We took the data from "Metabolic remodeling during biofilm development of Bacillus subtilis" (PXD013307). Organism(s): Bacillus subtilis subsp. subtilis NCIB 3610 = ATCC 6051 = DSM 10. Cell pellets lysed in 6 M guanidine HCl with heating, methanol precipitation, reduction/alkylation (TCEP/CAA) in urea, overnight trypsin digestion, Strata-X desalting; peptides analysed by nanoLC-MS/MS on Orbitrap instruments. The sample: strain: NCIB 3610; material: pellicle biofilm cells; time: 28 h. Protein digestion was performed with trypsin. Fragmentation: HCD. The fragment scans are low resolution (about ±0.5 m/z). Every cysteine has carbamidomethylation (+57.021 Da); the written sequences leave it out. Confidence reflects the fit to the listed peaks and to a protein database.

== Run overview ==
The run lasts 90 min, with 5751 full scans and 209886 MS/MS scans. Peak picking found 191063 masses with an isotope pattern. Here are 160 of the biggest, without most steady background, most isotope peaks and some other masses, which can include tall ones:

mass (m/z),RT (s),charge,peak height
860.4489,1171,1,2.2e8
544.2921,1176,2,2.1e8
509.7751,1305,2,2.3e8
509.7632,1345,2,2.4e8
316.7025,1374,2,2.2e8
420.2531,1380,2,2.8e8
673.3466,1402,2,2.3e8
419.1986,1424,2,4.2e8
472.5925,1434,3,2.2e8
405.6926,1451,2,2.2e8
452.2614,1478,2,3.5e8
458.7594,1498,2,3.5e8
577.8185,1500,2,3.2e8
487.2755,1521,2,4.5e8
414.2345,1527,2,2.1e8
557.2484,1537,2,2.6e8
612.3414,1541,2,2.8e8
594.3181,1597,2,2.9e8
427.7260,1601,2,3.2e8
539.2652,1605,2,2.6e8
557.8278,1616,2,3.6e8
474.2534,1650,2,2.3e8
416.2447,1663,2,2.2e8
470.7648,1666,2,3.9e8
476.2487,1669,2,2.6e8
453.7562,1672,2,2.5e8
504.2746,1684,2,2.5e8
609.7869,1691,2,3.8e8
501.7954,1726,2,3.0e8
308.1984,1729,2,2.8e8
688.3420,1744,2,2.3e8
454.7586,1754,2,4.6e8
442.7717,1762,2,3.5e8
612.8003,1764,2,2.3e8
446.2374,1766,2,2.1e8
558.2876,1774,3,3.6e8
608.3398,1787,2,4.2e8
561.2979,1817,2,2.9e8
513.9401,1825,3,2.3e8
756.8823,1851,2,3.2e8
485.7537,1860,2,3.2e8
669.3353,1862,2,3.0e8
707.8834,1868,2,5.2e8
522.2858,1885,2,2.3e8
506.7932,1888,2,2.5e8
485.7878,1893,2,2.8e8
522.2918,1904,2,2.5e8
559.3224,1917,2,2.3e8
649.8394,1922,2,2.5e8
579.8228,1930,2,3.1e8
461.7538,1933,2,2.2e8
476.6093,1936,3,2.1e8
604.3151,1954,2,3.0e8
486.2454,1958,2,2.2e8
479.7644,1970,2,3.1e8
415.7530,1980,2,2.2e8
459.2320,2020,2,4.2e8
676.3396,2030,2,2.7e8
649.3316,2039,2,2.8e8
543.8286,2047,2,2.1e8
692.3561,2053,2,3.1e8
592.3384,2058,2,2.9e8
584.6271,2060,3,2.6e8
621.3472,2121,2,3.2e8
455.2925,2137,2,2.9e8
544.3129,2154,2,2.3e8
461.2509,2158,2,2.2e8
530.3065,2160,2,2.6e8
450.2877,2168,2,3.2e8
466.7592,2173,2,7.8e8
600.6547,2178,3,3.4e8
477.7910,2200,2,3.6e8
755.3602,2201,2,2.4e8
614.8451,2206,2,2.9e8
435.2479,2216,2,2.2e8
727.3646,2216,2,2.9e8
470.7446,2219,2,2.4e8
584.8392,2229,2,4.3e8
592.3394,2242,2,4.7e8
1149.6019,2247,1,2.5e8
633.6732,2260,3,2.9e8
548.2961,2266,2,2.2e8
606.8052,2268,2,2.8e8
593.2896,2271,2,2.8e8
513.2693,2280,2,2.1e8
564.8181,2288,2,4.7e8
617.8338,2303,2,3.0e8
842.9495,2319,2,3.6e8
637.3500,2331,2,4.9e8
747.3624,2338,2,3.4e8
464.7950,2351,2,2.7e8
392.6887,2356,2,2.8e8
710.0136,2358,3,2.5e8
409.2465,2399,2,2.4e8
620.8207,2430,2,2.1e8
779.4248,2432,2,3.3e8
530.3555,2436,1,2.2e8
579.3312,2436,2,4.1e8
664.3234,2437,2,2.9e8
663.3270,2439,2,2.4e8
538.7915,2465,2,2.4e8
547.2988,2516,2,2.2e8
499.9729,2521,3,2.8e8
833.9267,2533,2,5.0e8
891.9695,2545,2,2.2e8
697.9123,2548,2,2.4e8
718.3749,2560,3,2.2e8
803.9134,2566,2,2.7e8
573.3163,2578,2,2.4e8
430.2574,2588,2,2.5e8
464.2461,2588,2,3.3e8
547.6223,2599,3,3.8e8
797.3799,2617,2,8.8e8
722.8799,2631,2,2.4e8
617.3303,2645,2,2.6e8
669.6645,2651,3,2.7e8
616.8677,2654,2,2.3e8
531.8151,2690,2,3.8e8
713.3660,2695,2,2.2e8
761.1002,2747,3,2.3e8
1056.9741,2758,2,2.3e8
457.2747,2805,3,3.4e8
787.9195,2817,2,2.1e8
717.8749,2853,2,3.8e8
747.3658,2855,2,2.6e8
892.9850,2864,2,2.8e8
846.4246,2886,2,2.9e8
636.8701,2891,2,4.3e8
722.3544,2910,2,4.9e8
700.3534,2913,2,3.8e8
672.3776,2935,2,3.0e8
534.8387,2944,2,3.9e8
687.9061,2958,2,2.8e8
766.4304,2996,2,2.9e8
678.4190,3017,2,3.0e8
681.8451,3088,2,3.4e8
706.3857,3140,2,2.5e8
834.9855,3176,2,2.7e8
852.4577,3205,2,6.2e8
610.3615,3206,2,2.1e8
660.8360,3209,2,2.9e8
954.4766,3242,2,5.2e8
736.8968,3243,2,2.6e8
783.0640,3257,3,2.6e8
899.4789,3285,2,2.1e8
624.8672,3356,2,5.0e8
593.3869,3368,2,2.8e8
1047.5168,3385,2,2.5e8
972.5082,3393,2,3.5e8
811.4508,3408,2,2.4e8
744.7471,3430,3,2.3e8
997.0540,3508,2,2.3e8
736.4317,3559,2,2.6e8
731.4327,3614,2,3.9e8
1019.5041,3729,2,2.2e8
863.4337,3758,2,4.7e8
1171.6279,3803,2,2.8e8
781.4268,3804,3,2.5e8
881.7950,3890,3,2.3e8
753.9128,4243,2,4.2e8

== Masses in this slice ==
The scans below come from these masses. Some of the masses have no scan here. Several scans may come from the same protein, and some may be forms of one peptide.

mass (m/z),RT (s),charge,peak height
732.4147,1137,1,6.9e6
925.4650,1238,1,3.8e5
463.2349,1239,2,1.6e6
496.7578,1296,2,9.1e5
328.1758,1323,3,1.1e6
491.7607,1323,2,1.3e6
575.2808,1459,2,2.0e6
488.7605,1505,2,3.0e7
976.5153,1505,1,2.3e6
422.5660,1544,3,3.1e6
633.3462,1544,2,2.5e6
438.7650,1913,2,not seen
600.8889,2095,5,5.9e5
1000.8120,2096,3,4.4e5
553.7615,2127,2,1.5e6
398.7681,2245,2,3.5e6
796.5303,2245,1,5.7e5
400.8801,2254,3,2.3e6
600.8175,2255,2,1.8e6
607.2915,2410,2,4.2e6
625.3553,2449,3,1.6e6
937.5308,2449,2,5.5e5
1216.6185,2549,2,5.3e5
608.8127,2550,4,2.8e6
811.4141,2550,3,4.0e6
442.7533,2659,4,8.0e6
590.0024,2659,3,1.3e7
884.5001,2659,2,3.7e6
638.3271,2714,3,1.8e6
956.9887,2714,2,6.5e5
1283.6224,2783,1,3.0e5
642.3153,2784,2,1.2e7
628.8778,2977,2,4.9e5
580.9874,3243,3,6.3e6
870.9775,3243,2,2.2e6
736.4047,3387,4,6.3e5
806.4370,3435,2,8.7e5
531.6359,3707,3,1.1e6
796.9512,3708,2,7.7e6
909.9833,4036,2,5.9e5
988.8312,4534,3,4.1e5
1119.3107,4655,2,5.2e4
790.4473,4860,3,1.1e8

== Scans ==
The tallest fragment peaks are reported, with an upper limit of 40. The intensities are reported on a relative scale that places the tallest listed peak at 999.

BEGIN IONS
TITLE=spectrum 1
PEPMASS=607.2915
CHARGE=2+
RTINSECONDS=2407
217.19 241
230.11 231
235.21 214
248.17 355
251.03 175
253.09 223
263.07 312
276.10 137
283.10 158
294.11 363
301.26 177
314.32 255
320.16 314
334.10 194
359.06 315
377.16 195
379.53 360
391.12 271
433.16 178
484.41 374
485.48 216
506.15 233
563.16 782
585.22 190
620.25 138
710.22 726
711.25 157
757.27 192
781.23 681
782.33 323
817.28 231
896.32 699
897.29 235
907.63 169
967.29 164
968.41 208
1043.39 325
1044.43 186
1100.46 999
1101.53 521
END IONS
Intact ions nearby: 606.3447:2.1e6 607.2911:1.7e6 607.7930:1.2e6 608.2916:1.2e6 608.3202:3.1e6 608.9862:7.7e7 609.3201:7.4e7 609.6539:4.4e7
Ranking:
  IGFDAFGEETK (very high, 99%)
Source protein: SPbeta prophage-derived uncharacterized protein YorB (yorB, O31911)
Interpreted peaks: 248.17 y(2) +TK; 377.16 y(3) +E; 506.15 y(4) +E; 563.16 y(5) +G; 710.22 y(6) +F; 781.23 y(7) +A; 391.12 y(7)^2+; 896.32 y(8) +D; 1043.39 y(9) +F; 1100.46 y(10) +G; 433.16 b(4); 230.11 y(2)-H2O; 711.25 y(6) 13C; 782.33 y(7) 13C; 897.29 y(8) 13C; 1044.43 y(9) 13C; 1101.53 y(10) 13C

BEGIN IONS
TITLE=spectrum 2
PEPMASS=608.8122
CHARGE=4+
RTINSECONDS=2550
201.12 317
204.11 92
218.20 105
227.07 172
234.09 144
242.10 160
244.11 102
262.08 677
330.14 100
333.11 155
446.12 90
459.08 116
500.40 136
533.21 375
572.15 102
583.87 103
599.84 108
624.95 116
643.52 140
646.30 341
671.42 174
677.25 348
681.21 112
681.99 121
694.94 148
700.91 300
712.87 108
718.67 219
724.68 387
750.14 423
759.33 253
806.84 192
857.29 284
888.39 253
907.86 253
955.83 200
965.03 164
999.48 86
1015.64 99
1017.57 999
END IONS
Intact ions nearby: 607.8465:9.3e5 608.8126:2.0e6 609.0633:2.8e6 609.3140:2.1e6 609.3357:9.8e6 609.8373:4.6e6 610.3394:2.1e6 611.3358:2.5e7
Ranking:
  TCAATNTTLHLIRPLGFSTDDK (very high, 99%)
Source protein: Putative tRNA (cytidine(34)-2'-O)-methyltransferase (cspR, O31590)
Interpreted peaks: 624.95 y(11)^2+; 681.21 y(12)^2+ +L; 750.14 y(13)^2+ +H; 500.40 y(13)^3+; 806.84 y(14)^2+ +L; 857.29 y(15)^2+ +T; 907.86 y(16)^2+ +T; 643.52 y(17)^3+ +N; 677.25 y(18)^3+ +T; 700.91 y(19)^3+ +A; 333.11 b(3) +TCA; 583.87 b(11)-H2O^2+; 234.09 a(2); 244.11 b(2)-H2O or y(2)-H2O; 262.08 y(2) or b(2); 724.68 y(20)^3+ or b(20)^3+

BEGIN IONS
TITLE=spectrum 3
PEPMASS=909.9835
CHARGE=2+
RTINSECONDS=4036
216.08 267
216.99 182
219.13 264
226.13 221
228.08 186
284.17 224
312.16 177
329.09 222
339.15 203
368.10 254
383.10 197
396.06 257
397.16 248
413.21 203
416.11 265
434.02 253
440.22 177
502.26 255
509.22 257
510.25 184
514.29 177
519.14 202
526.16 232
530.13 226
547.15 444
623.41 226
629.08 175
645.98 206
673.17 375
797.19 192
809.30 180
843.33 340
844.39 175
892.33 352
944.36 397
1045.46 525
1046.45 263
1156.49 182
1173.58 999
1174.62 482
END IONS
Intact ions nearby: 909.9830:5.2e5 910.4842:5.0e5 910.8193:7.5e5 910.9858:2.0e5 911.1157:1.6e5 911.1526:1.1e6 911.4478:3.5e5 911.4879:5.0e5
Ranking:
  AFTNIVQTTGIFGFFR (very high, 99%)
Source protein: UPF0750 membrane protein YitT (yitT, P39803)
Interpreted peaks: 526.16 y(4); 673.17 y(5) +F; 843.33 y(7) +GI; 944.36 y(8) +T; 1045.46 y(9) +T; 1173.58 y(10) +Q; 219.13 b(2) +AF; 434.02 b(4) +TN; 547.15 b(5) +I; 509.22 y(4)-NH3; 514.29 y(9)-H2O^2+; 1156.49 y(10)-NH3; 416.11 b(4)-H2O; 530.13 b(5)-NH3; 629.08 b(6)-NH3; 519.14 a(5); 844.39 y(7) 13C; 1046.45 y(9) 13C; 1174.62 y(10) 13C

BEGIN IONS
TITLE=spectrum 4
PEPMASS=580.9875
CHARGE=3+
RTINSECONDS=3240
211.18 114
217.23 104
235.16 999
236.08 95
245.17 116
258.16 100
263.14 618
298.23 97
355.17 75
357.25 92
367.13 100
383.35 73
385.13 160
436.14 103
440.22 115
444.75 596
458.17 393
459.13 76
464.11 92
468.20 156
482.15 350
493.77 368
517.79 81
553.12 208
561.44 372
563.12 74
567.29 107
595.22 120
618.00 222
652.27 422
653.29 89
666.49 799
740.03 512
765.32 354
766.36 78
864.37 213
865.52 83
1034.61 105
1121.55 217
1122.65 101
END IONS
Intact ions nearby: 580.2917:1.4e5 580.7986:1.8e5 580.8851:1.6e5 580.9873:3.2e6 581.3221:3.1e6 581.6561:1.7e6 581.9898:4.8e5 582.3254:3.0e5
Ranking:
  YVFPLSGLVIGHPADR (very high, 99%)
Source protein: FMN reductase [NAD(P)H] (nfrA2, P94424)
Interpreted peaks: 458.17 y(4); 595.22 y(5) +H; 298.23 y(5)^2+; 652.27 y(6) +G; 765.32 y(7) +I; 383.35 y(7)^2+; 864.37 y(8) +V; 1034.61 y(10) +GL; 517.79 y(10)^2+; 1121.55 y(11) +S; 561.44 y(11)^2+; 618.00 y(12)^2+ +L; 666.49 y(13)^2+ +P; 444.75 y(13)^3+; 740.03 y(14)^2+ +F; 493.77 y(14)^3+; 263.14 b(2) +YV; 440.22 y(4)-H2O; 235.16 a(2); 459.13 y(4) 13C; 653.29 y(6) 13C; 766.36 y(7) 13C; 865.52 y(8) 13C; 1122.65 y(11) 13C

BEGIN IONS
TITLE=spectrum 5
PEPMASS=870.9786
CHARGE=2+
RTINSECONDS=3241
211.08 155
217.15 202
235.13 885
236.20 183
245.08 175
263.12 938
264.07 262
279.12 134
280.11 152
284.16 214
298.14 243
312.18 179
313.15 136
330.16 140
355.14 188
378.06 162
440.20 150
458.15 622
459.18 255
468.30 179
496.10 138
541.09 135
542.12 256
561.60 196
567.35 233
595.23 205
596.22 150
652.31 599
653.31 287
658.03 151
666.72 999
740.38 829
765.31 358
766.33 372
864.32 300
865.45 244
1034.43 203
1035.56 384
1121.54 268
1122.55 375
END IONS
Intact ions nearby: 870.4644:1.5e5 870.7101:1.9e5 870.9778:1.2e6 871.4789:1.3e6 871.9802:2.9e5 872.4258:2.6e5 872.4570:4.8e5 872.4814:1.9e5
Same neutral mass as scan 4, at another charge and at about the same time. Shared peaks include that scan's y(5), y(6), y(7), y(8), y(10), y(11), y(13)^2+ and y(14)^2+.
Ranking:
  YVFPLSGLVIGHPADR (very high, 99%)
Source protein: FMN reductase [NAD(P)H] (nfrA2, P94424)
Interpreted peaks: 458.15 y(4); 595.23 y(5) +H; 652.31 y(6) +G; 765.31 y(7) +I; 864.32 y(8) +V; 1034.43 y(10) +GL; 1121.54 y(11) +S; 666.72 y(13)^2+ +PL; 740.38 y(14)^2+ +F; 263.12 b(2) +YV; 440.20 y(4)-H2O; 245.08 b(2)-H2O; 235.13 a(2); 459.18 y(4) 13C; 653.31 y(6) 13C

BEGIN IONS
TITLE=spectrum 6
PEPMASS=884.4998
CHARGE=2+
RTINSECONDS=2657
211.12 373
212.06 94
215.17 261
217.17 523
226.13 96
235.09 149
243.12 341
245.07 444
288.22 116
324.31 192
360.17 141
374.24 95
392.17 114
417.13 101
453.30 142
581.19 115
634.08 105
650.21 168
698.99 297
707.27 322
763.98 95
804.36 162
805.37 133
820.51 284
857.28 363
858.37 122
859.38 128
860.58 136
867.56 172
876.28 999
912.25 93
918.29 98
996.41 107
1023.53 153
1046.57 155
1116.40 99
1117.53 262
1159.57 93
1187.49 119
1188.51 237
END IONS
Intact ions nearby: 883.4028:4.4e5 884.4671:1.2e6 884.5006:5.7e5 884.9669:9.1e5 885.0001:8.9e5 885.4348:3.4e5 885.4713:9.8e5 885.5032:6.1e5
Ranking:
  EIIPHRYPFLLVDR (high, 90%)
Source protein: 3-hydroxyacyl-[acyl-carrier-protein] dehydratase FabZ (fabZ, P94584)
Interpreted peaks: 859.38 y(7); 707.27 y(11)^2+; 243.12 b(2) +EI; 453.30 b(4) +IP; 634.08 b(10)^2+; 215.17 a(2); 876.28 precursor-NH3^2+

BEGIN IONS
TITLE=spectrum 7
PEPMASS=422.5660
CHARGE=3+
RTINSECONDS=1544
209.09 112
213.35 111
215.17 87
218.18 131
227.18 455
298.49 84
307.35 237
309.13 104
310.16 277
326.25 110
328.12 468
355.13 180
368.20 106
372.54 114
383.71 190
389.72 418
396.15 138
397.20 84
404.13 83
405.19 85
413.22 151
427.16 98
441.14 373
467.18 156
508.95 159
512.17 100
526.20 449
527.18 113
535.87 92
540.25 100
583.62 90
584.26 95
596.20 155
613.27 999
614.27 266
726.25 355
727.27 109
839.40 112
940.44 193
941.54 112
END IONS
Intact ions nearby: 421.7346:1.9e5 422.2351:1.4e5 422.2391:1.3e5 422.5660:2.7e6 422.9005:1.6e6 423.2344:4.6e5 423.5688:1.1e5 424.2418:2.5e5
Ranking:
  VPETLLSGNHAK (very high, 99%)
Source protein: tRNA (guanine-N(1)-)-methyltransferase (trmD, O31741)
Interpreted peaks: 218.18 y(2) +AK; 355.13 y(3) +H; 526.20 y(5) +GN; 613.27 y(6) +S; 307.35 y(6)^2+; 726.25 y(7) +L; 839.40 y(8) +L; 940.44 y(9) +T; 584.26 y(11)^2+ +PE; 389.72 y(11)^3+; 326.25 b(3) +VPE; 427.16 b(4) +T; 540.25 b(5) +L; 596.20 y(6)-NH3; 527.18 y(5) 13C; 614.27 y(6) 13C; 727.27 y(7) 13C; 941.54 y(9) 13C

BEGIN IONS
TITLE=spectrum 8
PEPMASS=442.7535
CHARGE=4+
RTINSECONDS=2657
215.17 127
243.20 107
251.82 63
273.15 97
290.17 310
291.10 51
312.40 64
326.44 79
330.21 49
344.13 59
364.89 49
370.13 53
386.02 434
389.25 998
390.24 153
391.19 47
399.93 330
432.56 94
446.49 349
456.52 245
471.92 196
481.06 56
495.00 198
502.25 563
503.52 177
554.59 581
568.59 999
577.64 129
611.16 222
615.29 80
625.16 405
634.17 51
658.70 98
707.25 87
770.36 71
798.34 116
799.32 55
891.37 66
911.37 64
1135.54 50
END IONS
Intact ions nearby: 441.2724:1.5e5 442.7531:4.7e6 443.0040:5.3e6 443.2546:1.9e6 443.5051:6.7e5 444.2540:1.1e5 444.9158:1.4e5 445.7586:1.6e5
The same neutral mass as scan 6, in a different charge state and at about the same time. Shared peaks include scan 6's b(2), b(10)^2+ and y(11)^2+.
Ranking:
  EIIPHRYPFLLVDR (very high, 99%)
Source protein: 3-hydroxyacyl-[acyl-carrier-protein] dehydratase FabZ (fabZ, P94584)
Interpreted peaks: 290.17 y(2) +DR; 389.25 y(3) +V; 502.25 y(4) +L; 251.82 y(4)^2+; 615.29 y(5) +L; 658.70 y(10)^2+; 707.25 y(11)^2+ +P; 471.92 y(11)^3+; 243.20 b(2) +EI; 577.64 b(9)^2+; 634.17 b(10)^2+ +L; 273.15 y(2)-NH3; 446.49 b(7)-H2O^2+; 495.00 b(8)-H2O^2+; 1135.54 b(9)-H2O; 568.59 b(9)-H2O^2+; 625.16 b(10)-H2O^2+; 215.17 a(2); 390.24 y(3) 13C

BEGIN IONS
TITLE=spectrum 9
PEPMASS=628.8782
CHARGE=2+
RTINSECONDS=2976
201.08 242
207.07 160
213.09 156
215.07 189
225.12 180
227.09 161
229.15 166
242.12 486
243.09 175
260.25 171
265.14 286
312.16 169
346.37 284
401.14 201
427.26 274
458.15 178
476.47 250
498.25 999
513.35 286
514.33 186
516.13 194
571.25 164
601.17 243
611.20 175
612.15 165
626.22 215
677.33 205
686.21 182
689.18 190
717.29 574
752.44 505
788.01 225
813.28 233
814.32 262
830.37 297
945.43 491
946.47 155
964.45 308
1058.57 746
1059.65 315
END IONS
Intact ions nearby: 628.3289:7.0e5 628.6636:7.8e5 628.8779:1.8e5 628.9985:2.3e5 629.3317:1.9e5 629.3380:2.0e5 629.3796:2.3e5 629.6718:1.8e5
Ranking:
  VVLDISGEALLK (very high, 99%)
Source protein: 1-phosphofructokinase (fruK, O31714)
Interpreted peaks: 260.25 y(2) +LK; 717.29 y(7); 830.37 y(8) +I; 945.43 y(9) +D; 1058.57 y(10) +L; 312.16 b(3) +VVL; 427.26 b(4) +D; 813.28 b(8); 242.12 y(2)-H2O; 946.47 y(9) 13C; 1059.65 y(10) 13C

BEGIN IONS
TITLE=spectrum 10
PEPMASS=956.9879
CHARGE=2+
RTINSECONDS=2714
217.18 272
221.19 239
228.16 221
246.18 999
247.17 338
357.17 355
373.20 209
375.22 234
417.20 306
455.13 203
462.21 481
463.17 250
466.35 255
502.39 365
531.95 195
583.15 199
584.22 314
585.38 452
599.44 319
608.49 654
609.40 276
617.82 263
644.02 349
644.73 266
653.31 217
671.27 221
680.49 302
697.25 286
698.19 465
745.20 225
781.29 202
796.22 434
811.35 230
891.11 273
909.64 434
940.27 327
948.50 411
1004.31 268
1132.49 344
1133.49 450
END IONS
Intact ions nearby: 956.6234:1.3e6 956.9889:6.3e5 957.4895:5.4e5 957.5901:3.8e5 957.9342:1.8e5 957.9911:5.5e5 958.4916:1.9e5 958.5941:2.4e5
Ranking:
  TFLREENLETAFSEVK (very high, 99%)
Source protein: 1-phosphofructokinase (fruK, O31714)
Interpreted peaks: 246.18 y(2) +VK; 375.22 y(3) +E; 462.21 y(4) +S; 680.49 y(6) +AF; 781.29 y(7) +T; 698.19 y(12)^2+; 502.39 b(8)^2+; 1132.49 b(9) +E; 228.16 y(2)-H2O; 221.19 a(2)

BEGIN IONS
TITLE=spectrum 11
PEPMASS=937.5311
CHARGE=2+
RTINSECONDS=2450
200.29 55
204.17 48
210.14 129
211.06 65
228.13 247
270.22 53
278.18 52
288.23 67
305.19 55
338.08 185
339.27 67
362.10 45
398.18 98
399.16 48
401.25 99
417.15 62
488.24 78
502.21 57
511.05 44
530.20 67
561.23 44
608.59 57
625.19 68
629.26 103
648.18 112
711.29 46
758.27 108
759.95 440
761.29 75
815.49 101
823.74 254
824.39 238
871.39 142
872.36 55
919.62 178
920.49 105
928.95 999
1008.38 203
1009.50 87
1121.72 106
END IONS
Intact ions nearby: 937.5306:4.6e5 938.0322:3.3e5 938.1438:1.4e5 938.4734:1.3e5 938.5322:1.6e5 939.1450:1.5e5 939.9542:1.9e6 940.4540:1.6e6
Ranking:
  QVKPGDQLHLEVEIIR (very high, 99%)
Source protein: 3-hydroxyacyl-[acyl-carrier-protein] dehydratase FabZ (fabZ, P94584)
Interpreted peaks: 288.23 y(2) +IR; 401.25 y(3) +I; 530.20 y(4) +E; 629.26 y(5) +V; 758.27 y(6) +E; 871.39 y(7) +L; 1008.38 y(8) +H; 1121.72 y(9) +L; 561.23 y(9)^2+; 711.29 y(12)^2+ +GDQ; 759.95 y(13)^2+ +P; 823.74 y(14)^2+ +K; 228.13 b(2) +QV; 625.19 b(6); 502.21 b(9)^2+ +QLH; 210.14 b(2)-H2O; 338.08 b(3)-H2O; 872.36 y(7) 13C; 1009.50 y(8) 13C

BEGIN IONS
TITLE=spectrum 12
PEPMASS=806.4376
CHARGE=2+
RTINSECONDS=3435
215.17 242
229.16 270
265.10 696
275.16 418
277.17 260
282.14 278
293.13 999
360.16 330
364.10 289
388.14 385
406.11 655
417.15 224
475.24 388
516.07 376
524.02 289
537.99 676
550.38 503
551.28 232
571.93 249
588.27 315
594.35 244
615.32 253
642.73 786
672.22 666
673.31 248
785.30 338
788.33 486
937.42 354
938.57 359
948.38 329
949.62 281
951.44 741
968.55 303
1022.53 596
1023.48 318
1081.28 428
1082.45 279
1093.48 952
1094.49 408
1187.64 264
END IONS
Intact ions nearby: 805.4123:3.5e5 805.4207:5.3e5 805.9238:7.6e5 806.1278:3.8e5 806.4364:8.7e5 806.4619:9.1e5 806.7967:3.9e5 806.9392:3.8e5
Ranking:
  EYLLAAYSLIAEGAK (very high, 99%)
Source protein: SPbeta prophage-derived uncharacterized protein YorB (yorB, O31911)
Interpreted peaks: 275.16 y(3) +GAK; 475.24 y(5) +AE; 588.27 y(6) +I; 788.33 y(8) +SL; 951.44 y(9) +Y; 1022.53 y(10) +A; 1093.48 y(11) +A; 293.13 b(2) +EY; 406.11 b(3) +L; 388.14 b(3)-H2O; 265.10 a(2); 1023.48 y(10) 13C; 1094.49 y(11) 13C

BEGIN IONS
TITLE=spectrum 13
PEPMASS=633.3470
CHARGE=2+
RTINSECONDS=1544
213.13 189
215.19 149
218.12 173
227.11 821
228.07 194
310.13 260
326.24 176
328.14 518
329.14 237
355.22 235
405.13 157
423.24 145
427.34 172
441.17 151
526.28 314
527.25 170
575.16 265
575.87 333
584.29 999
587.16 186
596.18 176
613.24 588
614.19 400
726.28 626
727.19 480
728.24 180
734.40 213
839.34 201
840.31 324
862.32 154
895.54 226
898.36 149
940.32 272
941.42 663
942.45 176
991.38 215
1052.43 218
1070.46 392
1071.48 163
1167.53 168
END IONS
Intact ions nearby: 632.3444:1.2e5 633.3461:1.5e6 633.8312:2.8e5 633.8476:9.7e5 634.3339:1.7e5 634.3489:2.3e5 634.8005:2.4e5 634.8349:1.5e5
Same neutral mass as scan 7, in a different charge state and at about the same time. The peaks in common include that scan's y(2), y(3), y(5), y(6), y(7), y(8), y(9) and y(11)^2+.
Ranking:
  VPETLLSGNHAK (very high, 99%)
Source protein: tRNA (guanine-N(1)-)-methyltransferase (trmD, O31741)
Interpreted peaks: 218.12 y(2) +AK; 355.22 y(3) +H; 526.28 y(5) +GN; 613.24 y(6) +S; 726.28 y(7) +L; 839.34 y(8) +L; 940.32 y(9) +T; 584.29 y(11)^2+ +PE; 326.24 b(3) +VPE; 427.34 b(4) +T; 596.18 y(6)-NH3; 1052.43 y(10)-NH3

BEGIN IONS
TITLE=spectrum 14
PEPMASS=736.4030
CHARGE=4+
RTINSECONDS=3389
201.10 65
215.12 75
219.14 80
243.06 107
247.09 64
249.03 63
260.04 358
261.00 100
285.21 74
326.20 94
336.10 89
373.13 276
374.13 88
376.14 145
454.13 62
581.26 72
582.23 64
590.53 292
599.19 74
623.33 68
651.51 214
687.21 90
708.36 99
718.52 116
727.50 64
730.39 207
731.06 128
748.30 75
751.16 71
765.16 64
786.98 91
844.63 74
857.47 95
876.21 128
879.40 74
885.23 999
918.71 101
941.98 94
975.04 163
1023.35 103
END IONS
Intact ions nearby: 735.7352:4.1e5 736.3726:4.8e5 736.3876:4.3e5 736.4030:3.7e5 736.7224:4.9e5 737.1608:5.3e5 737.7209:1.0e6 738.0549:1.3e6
Ranking: no peptide assigned

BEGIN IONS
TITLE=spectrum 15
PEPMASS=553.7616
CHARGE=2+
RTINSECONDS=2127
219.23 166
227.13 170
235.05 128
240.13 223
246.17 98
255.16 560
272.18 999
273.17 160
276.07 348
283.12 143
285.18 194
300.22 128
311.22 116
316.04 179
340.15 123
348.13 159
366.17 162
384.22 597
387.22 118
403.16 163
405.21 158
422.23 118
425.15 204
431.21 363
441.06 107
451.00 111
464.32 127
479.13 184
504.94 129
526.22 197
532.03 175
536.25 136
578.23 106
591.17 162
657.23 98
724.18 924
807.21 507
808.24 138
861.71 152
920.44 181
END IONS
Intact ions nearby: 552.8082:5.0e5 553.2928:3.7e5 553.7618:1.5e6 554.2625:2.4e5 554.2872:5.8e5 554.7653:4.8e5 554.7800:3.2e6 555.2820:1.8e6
Ranking:
  WISEWEKE (very high, 99%)
Source protein: tRNA (guanine-N(1)-)-methyltransferase (trmD, O31741)
Interpreted peaks: 276.07 y(2) +KE; 405.21 y(3) +E; 591.17 y(4) +W; 807.21 y(6) +SE; 920.44 y(7) +I; 300.22 b(2) +WI; 387.22 b(3) +S; 272.18 a(2); 808.24 y(6) 13C

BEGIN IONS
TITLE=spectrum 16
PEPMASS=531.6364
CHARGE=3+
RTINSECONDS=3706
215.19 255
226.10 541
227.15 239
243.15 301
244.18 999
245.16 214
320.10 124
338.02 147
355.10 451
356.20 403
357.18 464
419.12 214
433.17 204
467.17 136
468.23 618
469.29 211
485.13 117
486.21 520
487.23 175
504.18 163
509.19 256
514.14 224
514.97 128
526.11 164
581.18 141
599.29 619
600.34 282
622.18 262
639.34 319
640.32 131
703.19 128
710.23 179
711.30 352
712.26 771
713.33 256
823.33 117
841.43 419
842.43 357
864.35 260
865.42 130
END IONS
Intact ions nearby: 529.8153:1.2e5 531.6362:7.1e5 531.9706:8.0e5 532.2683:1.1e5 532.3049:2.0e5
Ranking:
  GNPQELIELLELPK (very high, 99%)
Source protein: FMN reductase [NAD(P)H] (nfrA2, P94424)
Interpreted peaks: 244.18 y(2) +PK; 357.18 y(3) +L; 486.21 y(4) +E; 599.29 y(5) +L; 712.26 y(6) +L; 841.43 y(7) +E; 711.30 y(12)^2+; 526.11 b(5); 639.34 b(6) +L; 226.10 y(2)-H2O; 509.19 b(5)-NH3; 622.18 b(6)-NH3; 864.35 b(8)-NH3; 487.23 y(4) 13C; 600.34 y(5) 13C; 640.32 b(6) 13C; 713.33 y(6) 13C; 865.42 b(8)-NH3 13C

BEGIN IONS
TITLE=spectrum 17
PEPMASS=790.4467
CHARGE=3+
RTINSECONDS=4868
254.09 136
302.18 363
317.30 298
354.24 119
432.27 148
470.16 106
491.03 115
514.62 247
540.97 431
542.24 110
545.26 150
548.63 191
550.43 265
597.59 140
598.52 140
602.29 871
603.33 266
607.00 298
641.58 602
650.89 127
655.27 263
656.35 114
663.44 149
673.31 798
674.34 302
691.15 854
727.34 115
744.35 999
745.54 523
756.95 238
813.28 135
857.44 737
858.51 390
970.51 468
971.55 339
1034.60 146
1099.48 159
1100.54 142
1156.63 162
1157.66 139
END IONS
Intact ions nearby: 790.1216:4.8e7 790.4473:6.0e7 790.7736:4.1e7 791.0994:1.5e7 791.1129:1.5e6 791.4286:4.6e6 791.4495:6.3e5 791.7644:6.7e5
Ranking: not identified

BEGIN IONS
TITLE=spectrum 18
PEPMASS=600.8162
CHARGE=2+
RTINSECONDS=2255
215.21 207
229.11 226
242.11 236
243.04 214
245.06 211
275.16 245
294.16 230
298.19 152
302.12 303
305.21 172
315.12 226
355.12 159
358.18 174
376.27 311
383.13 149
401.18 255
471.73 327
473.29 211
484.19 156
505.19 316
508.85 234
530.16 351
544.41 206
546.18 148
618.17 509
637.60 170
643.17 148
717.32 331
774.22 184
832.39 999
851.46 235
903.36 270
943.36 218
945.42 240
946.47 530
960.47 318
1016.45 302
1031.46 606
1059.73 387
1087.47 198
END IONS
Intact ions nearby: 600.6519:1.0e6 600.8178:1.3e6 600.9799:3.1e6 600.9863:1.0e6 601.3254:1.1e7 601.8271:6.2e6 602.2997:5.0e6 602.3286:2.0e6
Ranking:
  IALEDLHDFK (high, 90%)
Source protein: FMN reductase [NAD(P)H] (nfrA2, P94424)
Interpreted peaks: 294.16 y(2) +FK; 546.18 y(4) +HD; 774.22 y(6) +DL; 903.36 y(7) +E; 1016.45 y(8) +L; 508.85 y(8)^2+; 1087.47 y(9) +A; 544.41 y(9)^2+; 298.19 b(3) +IAL

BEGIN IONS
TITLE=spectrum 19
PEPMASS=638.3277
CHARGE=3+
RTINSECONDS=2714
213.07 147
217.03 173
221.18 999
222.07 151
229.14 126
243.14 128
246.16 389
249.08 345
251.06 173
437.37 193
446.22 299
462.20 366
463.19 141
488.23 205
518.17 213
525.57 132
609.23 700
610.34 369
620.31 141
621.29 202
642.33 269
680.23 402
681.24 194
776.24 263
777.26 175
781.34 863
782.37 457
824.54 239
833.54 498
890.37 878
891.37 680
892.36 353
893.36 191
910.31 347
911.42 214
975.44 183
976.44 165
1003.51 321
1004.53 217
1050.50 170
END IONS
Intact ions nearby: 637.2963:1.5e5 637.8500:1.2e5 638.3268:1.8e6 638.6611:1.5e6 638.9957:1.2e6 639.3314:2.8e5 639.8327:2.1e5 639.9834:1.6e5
The same neutral mass as scan 10, at another charge and at about the same time. Recurring here: scan 10's y(2), y(4), y(6) and y(7).
Ranking:
  TFLREENLETAFSEVK (very high, 99%)
Source protein: 1-phosphofructokinase (fruK, O31714)
Interpreted peaks: 246.16 y(2) +VK; 462.20 y(4) +SE; 609.23 y(5) +F; 680.23 y(6) +A; 781.34 y(7) +T; 910.31 y(8) +E; 249.08 b(2) +TF; 890.37 b(7); 1003.51 b(8) +L; 229.14 y(2)-NH3; 221.18 a(2); 518.17 b(4) or y(13)^3+; 776.24 b(6) or y(13)^2+; 463.19 y(4) 13C; 610.34 y(5) 13C; 681.24 y(6) 13C; 782.37 y(7) 13C; 911.42 y(8) 13C; 1004.53 b(8) 13C

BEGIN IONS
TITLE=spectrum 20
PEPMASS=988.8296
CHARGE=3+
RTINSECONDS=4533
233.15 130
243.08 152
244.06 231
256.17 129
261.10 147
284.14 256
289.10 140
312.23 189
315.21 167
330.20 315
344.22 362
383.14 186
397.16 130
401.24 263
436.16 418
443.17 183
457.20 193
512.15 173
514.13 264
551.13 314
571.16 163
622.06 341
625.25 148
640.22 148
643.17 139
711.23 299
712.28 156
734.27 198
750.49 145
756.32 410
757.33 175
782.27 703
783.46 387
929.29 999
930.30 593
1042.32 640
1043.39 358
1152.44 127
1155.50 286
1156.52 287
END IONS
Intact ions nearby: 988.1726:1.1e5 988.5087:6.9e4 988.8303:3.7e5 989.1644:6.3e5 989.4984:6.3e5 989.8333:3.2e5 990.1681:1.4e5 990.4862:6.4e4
Ranking:
  ISELAGGQPWIDQAPVFLLFCADFNR (very high, 99%)
Source protein: FMN reductase [NAD(P)H] (nfrA2, P94424)
Interpreted peaks: 289.10 y(2) +NR; 436.16 y(3) +F; 551.13 y(4) +D; 622.06 y(5) +A; 782.27 y(6) +C; 929.29 y(7) +F; 1042.32 y(8) +L; 1155.50 y(9) +L; 330.20 b(3) +ISE; 443.17 b(4) +L; 514.13 b(5) +A; 571.16 b(6) +G; 756.32 b(8) +GQ; 1152.44 b(11) +PWI; 734.27 b(14)^2+ +DQA; 757.33 b(8) 13C; 783.46 y(6) 13C; 930.30 y(7) 13C; 1043.39 y(8) 13C

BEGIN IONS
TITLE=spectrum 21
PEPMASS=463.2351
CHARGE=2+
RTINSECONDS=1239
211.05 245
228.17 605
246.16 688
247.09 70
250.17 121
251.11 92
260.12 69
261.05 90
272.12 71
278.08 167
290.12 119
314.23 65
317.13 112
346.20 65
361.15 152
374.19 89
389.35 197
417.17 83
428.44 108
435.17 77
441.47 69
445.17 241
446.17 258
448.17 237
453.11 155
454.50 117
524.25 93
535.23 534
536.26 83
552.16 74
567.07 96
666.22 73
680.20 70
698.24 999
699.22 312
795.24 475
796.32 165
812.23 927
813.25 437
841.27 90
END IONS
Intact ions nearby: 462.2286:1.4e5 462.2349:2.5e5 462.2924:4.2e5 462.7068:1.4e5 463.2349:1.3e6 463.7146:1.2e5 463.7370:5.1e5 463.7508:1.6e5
Ranking:
  INYSSDVK (very high, 99%)
Source protein: SPbeta prophage-derived uncharacterized protein YorB (yorB, O31911)
Interpreted peaks: 246.16 y(2) +VK; 361.15 y(3) +D; 448.17 y(4) +S; 535.23 y(5) +S; 698.24 y(6) +Y; 812.23 y(7) +N; 228.17 b(2) +IN; 680.20 b(6); 211.05 b(2)-NH3; 374.19 b(3)-NH3; 454.50 precursor-H2O^2+; 536.26 y(5) 13C; 699.22 y(6) 13C; 813.25 y(7) 13C

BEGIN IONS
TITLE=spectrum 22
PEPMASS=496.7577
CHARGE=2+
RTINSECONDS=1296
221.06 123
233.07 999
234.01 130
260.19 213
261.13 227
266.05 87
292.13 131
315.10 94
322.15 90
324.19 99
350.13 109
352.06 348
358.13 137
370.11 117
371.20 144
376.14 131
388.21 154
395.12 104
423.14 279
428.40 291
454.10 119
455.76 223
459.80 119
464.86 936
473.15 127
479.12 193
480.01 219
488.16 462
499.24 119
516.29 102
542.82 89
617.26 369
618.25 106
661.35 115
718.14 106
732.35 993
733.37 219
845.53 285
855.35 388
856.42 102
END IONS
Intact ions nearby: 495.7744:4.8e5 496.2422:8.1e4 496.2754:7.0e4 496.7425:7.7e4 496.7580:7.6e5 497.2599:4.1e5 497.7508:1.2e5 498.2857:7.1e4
Ranking:
  M[Oxidation]LDTQQIK (very high, 99%)
Source protein: 3-hydroxyacyl-[acyl-carrier-protein] dehydratase FabZ (fabZ, P94584)
Interpreted peaks: 260.19 y(2) +IK; 388.21 y(3) +Q; 516.29 y(4) +Q; 617.26 y(5) +T; 732.35 y(6) +D; 845.53 y(7) +L; 261.13 b(2) +M[Oxidation]L; 376.14 b(3) +D; 371.20 y(3)-NH3; 499.24 y(4)-NH3; 358.13 b(3)-H2O; 233.07 a(2); 488.16 precursor-H2O^2+; 618.25 y(5) 13C

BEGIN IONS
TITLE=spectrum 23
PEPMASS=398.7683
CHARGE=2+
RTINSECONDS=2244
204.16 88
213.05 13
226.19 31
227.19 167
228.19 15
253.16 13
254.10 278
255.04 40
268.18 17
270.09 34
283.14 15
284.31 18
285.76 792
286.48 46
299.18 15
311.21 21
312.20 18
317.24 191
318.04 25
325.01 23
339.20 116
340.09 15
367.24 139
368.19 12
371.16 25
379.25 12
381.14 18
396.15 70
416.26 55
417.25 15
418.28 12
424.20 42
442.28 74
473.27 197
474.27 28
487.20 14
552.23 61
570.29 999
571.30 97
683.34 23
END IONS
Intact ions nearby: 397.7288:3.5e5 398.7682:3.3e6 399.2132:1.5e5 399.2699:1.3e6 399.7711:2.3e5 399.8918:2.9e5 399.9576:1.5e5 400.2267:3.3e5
Ranking:
  LLPGVLGK (very high, 99%)
Source protein: tRNA (guanine-N(1)-)-methyltransferase (trmD, O31741)
Interpreted peaks: 204.16 y(2) +GK; 317.24 y(3) +L; 416.26 y(4) +V; 473.27 y(5) +G; 570.29 y(6) +P; 285.76 y(6)^2+; 683.34 y(7) +L; 227.19 b(2) +LL; 417.25 y(4) 13C; 474.27 y(5) 13C; 571.30 y(6) 13C

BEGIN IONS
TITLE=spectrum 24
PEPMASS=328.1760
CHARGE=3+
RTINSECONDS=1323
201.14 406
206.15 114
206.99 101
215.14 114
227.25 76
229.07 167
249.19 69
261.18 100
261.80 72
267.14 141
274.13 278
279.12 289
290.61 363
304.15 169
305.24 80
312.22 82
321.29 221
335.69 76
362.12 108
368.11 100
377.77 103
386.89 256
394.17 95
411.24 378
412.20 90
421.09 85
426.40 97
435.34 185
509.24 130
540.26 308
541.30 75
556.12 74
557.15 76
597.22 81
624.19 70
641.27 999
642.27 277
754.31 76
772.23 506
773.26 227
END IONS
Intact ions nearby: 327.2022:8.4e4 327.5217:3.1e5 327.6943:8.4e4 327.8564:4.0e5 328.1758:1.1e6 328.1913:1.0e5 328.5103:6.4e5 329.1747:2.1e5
Ranking:
  LPMTEHVR (very high, 99%)
Source protein: Putative tRNA (cytidine(34)-2'-O)-methyltransferase (cspR, O31590)
Interpreted peaks: 274.13 y(2) +VR; 411.24 y(3) +H; 206.15 y(3)^2+; 540.26 y(4) +E; 641.27 y(5) +T; 321.29 y(5)^2+; 772.23 y(6) +M; 386.89 y(6)^2+; 435.34 y(7)^2+ +P; 290.61 y(7)^3+; 394.17 y(3)-NH3; 261.80 y(4)-H2O^2+; 624.19 y(5)-NH3; 312.22 y(5)-H2O^2+; 754.31 y(6)-H2O; 377.77 y(6)-H2O^2+; 412.20 y(3) 13C; 541.30 y(4) 13C; 642.27 y(5) 13C; 773.26 y(6) 13C

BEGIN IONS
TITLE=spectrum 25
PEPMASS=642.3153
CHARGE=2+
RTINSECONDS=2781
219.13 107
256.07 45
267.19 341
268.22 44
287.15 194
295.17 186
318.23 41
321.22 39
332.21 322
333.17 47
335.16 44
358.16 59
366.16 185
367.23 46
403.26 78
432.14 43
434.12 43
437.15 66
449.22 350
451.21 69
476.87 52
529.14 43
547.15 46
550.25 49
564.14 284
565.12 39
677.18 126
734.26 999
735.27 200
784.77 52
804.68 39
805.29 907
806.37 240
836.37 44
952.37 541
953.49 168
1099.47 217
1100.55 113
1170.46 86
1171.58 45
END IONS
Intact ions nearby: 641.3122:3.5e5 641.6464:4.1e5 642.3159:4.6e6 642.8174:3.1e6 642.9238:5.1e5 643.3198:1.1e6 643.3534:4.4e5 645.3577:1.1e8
Ranking:
  LAFFAGIDNCR (very high, 99%)
Source protein: 3-hydroxyacyl-[acyl-carrier-protein] dehydratase FabZ (fabZ, P94584)
Interpreted peaks: 335.16 y(2) +CR; 449.22 y(3) +N; 564.14 y(4) +D; 677.18 y(5) +I; 734.26 y(6) +G; 805.29 y(7) +A; 403.26 y(7)^2+; 952.37 y(8) +F; 476.87 y(8)^2+; 1099.47 y(9) +F; 1170.46 y(10) +A; 332.21 b(3) +LAF; 550.25 b(5) +FA; 432.14 y(3)-NH3; 547.15 y(4)-NH3; 451.21 a(4); 565.12 y(4) 13C; 735.27 y(6) 13C; 806.37 y(7) 13C; 953.49 y(8) 13C; 1100.55 y(9) 13C; 1171.58 y(10) 13C

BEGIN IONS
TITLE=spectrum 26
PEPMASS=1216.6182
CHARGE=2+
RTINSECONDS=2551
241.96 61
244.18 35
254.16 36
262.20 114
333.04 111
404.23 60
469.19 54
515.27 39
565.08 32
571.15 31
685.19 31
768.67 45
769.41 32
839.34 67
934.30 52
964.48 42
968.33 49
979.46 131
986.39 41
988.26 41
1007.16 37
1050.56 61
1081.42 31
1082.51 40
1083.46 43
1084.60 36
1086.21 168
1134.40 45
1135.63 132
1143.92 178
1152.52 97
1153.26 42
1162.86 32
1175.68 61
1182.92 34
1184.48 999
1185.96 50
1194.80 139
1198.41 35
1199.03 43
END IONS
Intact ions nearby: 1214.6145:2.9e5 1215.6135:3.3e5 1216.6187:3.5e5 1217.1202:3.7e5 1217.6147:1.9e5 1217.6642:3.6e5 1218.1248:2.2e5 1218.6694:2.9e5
Ranking:
  TCAATNTTLHLIRPLGFSTDDK (very high, 99%)
Source protein: Putative tRNA (cytidine(34)-2'-O)-methyltransferase (cspR, O31590)
Interpreted peaks: 565.08 y(5); 769.41 y(7) +GF; 979.46 y(9) +PL; 1135.63 y(10) +R; 964.48 y(17)^2+; 1050.56 y(19)^2+ +AT; 333.04 b(3) +TCA; 404.23 b(4) +A; 1184.48 b(11); 1143.92 b(21)^2+; 262.20 y(2) or b(2); 1086.21 y(20)^2+ or b(20)^2+

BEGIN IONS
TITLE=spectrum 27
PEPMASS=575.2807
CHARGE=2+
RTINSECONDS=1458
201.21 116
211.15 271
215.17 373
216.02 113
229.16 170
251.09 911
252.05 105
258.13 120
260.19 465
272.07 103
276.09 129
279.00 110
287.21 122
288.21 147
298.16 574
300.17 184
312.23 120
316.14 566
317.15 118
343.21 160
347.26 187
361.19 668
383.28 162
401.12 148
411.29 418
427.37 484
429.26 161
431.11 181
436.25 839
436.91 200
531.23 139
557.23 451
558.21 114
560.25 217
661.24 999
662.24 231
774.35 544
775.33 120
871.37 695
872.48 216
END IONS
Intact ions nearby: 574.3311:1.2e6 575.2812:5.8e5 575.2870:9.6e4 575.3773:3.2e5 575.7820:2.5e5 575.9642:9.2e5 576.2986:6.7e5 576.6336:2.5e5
Ranking:
  DYPLTEQQR (high, 85%)
Source protein: a variant or close relative of tRNA (guanine-N(1)-)-methyltransferase (trmD, O31741)
Interpreted peaks: 431.11 y(3) +QQR; 560.25 y(4) +E; 661.24 y(5) +T; 774.35 y(6) +L; 871.37 y(7) +P; 436.25 y(7)^2+; 279.00 b(2) +DY; 251.09 a(2); 662.24 y(5) 13C; 775.33 y(6) 13C; 872.48 y(7) 13C

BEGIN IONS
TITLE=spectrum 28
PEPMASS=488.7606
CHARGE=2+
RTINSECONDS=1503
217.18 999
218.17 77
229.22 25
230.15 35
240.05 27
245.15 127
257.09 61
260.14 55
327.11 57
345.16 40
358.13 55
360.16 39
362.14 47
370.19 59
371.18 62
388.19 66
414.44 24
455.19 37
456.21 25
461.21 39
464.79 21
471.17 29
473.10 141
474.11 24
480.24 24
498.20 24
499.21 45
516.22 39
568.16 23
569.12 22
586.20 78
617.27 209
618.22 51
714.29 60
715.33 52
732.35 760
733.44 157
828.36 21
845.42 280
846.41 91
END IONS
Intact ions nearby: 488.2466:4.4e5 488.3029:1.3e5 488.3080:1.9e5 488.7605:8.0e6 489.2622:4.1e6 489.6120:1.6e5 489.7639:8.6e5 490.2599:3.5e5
Against scan 22, this peptide measures about 15.99 Da lighter. Recurring here: scan 22's y(2), y(3), y(4), y(5), y(6) and y(7). Moved by the same mass: scan 22's b(2) to 245.15, b(3) to 360.16.
Ranking:
  MLDTQQIK (very high, 99%)
Source protein: 3-hydroxyacyl-[acyl-carrier-protein] dehydratase FabZ (fabZ, P94584)
Interpreted peaks: 260.14 y(2) +IK; 388.19 y(3) +Q; 516.22 y(4) +Q; 617.27 y(5) +T; 732.35 y(6) +D; 845.42 y(7) +L; 245.15 b(2) +ML; 360.16 b(3) +D; 461.21 b(4) +T; 370.19 y(3)-H2O; 371.18 y(3)-NH3; 499.21 y(4)-NH3; 714.29 y(6)-H2O; 828.36 y(7)-NH3; 217.18 a(2); 618.22 y(5) 13C; 733.44 y(6) 13C; 846.41 y(7) 13C

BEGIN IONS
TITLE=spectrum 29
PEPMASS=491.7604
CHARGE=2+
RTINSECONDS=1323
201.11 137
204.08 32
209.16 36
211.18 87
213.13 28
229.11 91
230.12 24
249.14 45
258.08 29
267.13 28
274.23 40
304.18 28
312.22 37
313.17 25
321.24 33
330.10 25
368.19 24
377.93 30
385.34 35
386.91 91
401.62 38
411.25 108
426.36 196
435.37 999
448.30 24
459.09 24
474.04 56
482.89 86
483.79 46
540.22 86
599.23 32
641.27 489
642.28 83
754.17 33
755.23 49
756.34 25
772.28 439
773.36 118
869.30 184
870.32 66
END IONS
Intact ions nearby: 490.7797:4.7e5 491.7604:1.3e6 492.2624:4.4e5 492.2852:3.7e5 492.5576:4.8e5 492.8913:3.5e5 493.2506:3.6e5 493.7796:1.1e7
Same neutral mass as scan 24, in a different charge state and at about the same time. Shared peaks include that scan's y(2), y(3), y(4), y(5), y(5)^2+, y(6), y(6)^2+ and y(7)^2+.
Ranking:
  LPMTEHVR (very high, 99%)
Source protein: Putative tRNA (cytidine(34)-2'-O)-methyltransferase (cspR, O31590)
Interpreted peaks: 274.23 y(2) +VR; 411.25 y(3) +H; 540.22 y(4) +E; 641.27 y(5) +T; 321.24 y(5)^2+; 772.28 y(6) +M; 386.91 y(6)^2+; 869.30 y(7) +P; 435.37 y(7)^2+; 211.18 b(2) +LP; 754.17 y(6)-H2O; 755.23 y(6)-NH3; 426.36 y(7)-H2O^2+; 482.89 precursor-H2O^2+; 642.28 y(5) 13C; 756.34 y(6)-NH3 13C; 773.36 y(6) 13C; 870.32 y(7) 13C

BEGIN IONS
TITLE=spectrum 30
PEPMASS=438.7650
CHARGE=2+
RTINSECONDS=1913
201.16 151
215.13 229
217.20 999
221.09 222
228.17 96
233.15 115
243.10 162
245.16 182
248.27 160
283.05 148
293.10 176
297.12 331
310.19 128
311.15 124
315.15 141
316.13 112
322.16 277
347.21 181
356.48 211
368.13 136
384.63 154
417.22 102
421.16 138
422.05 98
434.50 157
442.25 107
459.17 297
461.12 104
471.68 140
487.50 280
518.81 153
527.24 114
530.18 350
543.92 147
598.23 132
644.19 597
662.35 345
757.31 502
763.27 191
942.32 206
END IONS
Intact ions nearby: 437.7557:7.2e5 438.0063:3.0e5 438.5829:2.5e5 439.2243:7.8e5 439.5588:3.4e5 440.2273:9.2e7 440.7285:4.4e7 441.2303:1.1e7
Ranking:
  LTAMIVTK (very high, 99%)
Source protein: UPF0750 membrane protein YitT (yitT, P39803)
Interpreted peaks: 248.27 y(2) +TK; 347.21 y(3) +V; 662.35 y(6) +AMI; 763.27 y(7) +T; 215.13 b(2) +LT; 417.22 b(4) +AM; 530.18 b(5) +I; 442.25 y(4)-H2O

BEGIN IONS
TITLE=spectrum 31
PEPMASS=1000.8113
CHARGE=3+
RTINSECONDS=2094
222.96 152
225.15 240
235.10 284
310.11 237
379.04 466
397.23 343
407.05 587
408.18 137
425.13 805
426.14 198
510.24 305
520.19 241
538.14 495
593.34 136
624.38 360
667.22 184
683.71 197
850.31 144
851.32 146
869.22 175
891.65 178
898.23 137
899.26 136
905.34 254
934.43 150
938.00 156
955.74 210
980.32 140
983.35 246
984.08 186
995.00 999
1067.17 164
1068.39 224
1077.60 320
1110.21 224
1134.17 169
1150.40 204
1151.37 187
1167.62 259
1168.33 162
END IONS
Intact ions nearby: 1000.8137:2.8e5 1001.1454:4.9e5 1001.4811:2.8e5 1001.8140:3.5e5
Ranking:
  EASHIEDSFSTGLLEHPHYTRPADYK (high, 90%)
Source protein: tRNA (guanine-N(1)-)-methyltransferase (trmD, O31741)
Interpreted peaks: 310.11 y(2) +YK; 593.34 y(5) +PAD; 850.31 y(7) +TR; 1150.40 y(9) +HY; 624.38 y(10)^2+ +P; 1110.21 y(19)^2+; 1167.62 y(20)^2+ +D; 905.34 y(23)^3+ +HIE; 934.43 y(24)^3+ +S; 538.14 b(5); 667.22 b(6) +E; 869.22 b(8) +DS; 984.08 y(17)-H2O^2+; 407.05 b(4)-H2O; 520.19 b(5)-H2O; 851.32 b(8)-H2O; 510.24 a(5); 425.13 y(3) or b(4); 408.18 b(4)-H2O 13C; 1151.37 y(9) 13C

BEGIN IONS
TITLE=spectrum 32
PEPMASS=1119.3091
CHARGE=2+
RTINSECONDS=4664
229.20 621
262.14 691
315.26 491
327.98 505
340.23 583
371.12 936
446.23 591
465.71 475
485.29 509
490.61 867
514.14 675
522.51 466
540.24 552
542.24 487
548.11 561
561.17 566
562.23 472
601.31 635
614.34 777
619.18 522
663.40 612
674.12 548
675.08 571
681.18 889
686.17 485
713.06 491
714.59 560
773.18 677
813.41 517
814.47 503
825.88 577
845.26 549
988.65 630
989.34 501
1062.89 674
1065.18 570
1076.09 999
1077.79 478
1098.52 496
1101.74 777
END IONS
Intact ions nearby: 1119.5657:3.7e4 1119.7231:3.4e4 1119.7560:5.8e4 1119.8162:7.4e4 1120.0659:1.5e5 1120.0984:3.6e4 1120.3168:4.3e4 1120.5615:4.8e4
Ranking: unknown

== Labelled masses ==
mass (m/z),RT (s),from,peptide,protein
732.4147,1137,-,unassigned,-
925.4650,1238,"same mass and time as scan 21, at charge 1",INYSSDVK,yorB
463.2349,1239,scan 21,INYSSDVK,yorB
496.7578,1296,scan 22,M[Oxidation]LDTQQIK,fabZ
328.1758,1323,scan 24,LPMTEHVR,cspR
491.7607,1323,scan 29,LPMTEHVR,cspR
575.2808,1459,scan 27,DYPLTEQQR,a variant or close relative of trmD
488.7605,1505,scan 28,MLDTQQIK,fabZ
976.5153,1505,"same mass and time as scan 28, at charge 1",MLDTQQIK,fabZ
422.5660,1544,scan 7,VPETLLSGNHAK,trmD
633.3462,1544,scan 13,VPETLLSGNHAK,trmD
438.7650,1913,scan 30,LTAMIVTK,yitT
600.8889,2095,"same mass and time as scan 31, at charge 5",EASHIEDSFSTGLLEHPHYTRPADYK,trmD
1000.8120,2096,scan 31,EASHIEDSFSTGLLEHPHYTRPADYK,trmD
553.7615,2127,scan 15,WISEWEKE,trmD
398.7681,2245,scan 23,LLPGVLGK,trmD
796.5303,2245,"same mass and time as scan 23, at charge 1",LLPGVLGK,trmD
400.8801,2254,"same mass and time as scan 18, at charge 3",IALEDLHDFK,nfrA2
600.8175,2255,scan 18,IALEDLHDFK,nfrA2
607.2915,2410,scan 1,IGFDAFGEETK,yorB
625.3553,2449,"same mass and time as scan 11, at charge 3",QVKPGDQLHLEVEIIR,fabZ
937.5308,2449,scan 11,QVKPGDQLHLEVEIIR,fabZ
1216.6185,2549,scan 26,TCAATNTTLHLIRPLGFSTDDK,cspR
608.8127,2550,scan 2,TCAATNTTLHLIRPLGFSTDDK,cspR
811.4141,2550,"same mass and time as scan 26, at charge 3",TCAATNTTLHLIRPLGFSTDDK,cspR
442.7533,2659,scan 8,EIIPHRYPFLLVDR,fabZ
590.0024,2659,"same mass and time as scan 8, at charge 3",EIIPHRYPFLLVDR,fabZ
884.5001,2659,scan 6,EIIPHRYPFLLVDR,fabZ
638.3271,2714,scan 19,TFLREENLETAFSEVK,fruK
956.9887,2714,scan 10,TFLREENLETAFSEVK,fruK
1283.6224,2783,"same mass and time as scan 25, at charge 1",LAFFAGIDNCR,fabZ
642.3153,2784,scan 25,LAFFAGIDNCR,fabZ
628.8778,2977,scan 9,VVLDISGEALLK,fruK
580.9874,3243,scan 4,YVFPLSGLVIGHPADR,nfrA2
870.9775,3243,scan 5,YVFPLSGLVIGHPADR,nfrA2
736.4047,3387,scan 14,unassigned,-
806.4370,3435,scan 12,EYLLAAYSLIAEGAK,yorB
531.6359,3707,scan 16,GNPQELIELLELPK,nfrA2
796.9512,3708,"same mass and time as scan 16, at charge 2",GNPQELIELLELPK,nfrA2
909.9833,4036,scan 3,AFTNIVQTTGIFGFFR,yitT
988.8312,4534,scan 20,ISELAGGQPWIDQAPVFLLFCADFNR,nfrA2
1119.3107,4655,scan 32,unassigned,-
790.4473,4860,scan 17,unassigned,-

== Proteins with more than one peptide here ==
- Scans 1, 12 and 21: 3 peptides of SPbeta prophage-derived uncharacterized protein YorB (yorB, O31911). These scans cover residues 53-71 and 76-90 of its 98 residues.
- Scans 2, 24, 26 and 29: 2 peptides of Putative tRNA (cytidine(34)-2'-O)-methyltransferase (cspR, O31590). These scans cover residues 25-46 and 128-135 of its 160 residues.
- Scans 3 and 30: 2 peptides of UPF0750 membrane protein YitT (yitT, P39803). These scans cover residues 199-206 and 263-278 of its 280 residues.
- Scans 4, 5, 16, 18 and 20: 4 peptides of FMN reductase [NAD(P)H] (nfrA2, P94424). These scans cover residues 60-85, 88-97 and 140-169 of its 249 residues.
- Scans 6, 8, 11, 22, 25 and 28: 4 peptides of 3-hydroxyacyl-[acyl-carrier-protein] dehydratase FabZ (fabZ, P94584). These scans cover residues 1-22, 82-92 and 96-111 of its 141 residues.
- Scans 7, 13, 15, 23, 27 and 31: 5 peptides of tRNA (guanine-N(1)-)-methyltransferase (trmD, O31741) or of its close relatives.
- Scans 9, 10 and 19: 2 peptides of 1-phosphofructokinase (fruK, O31714). These scans cover residues 69-84 and 158-169 of its 303 residues.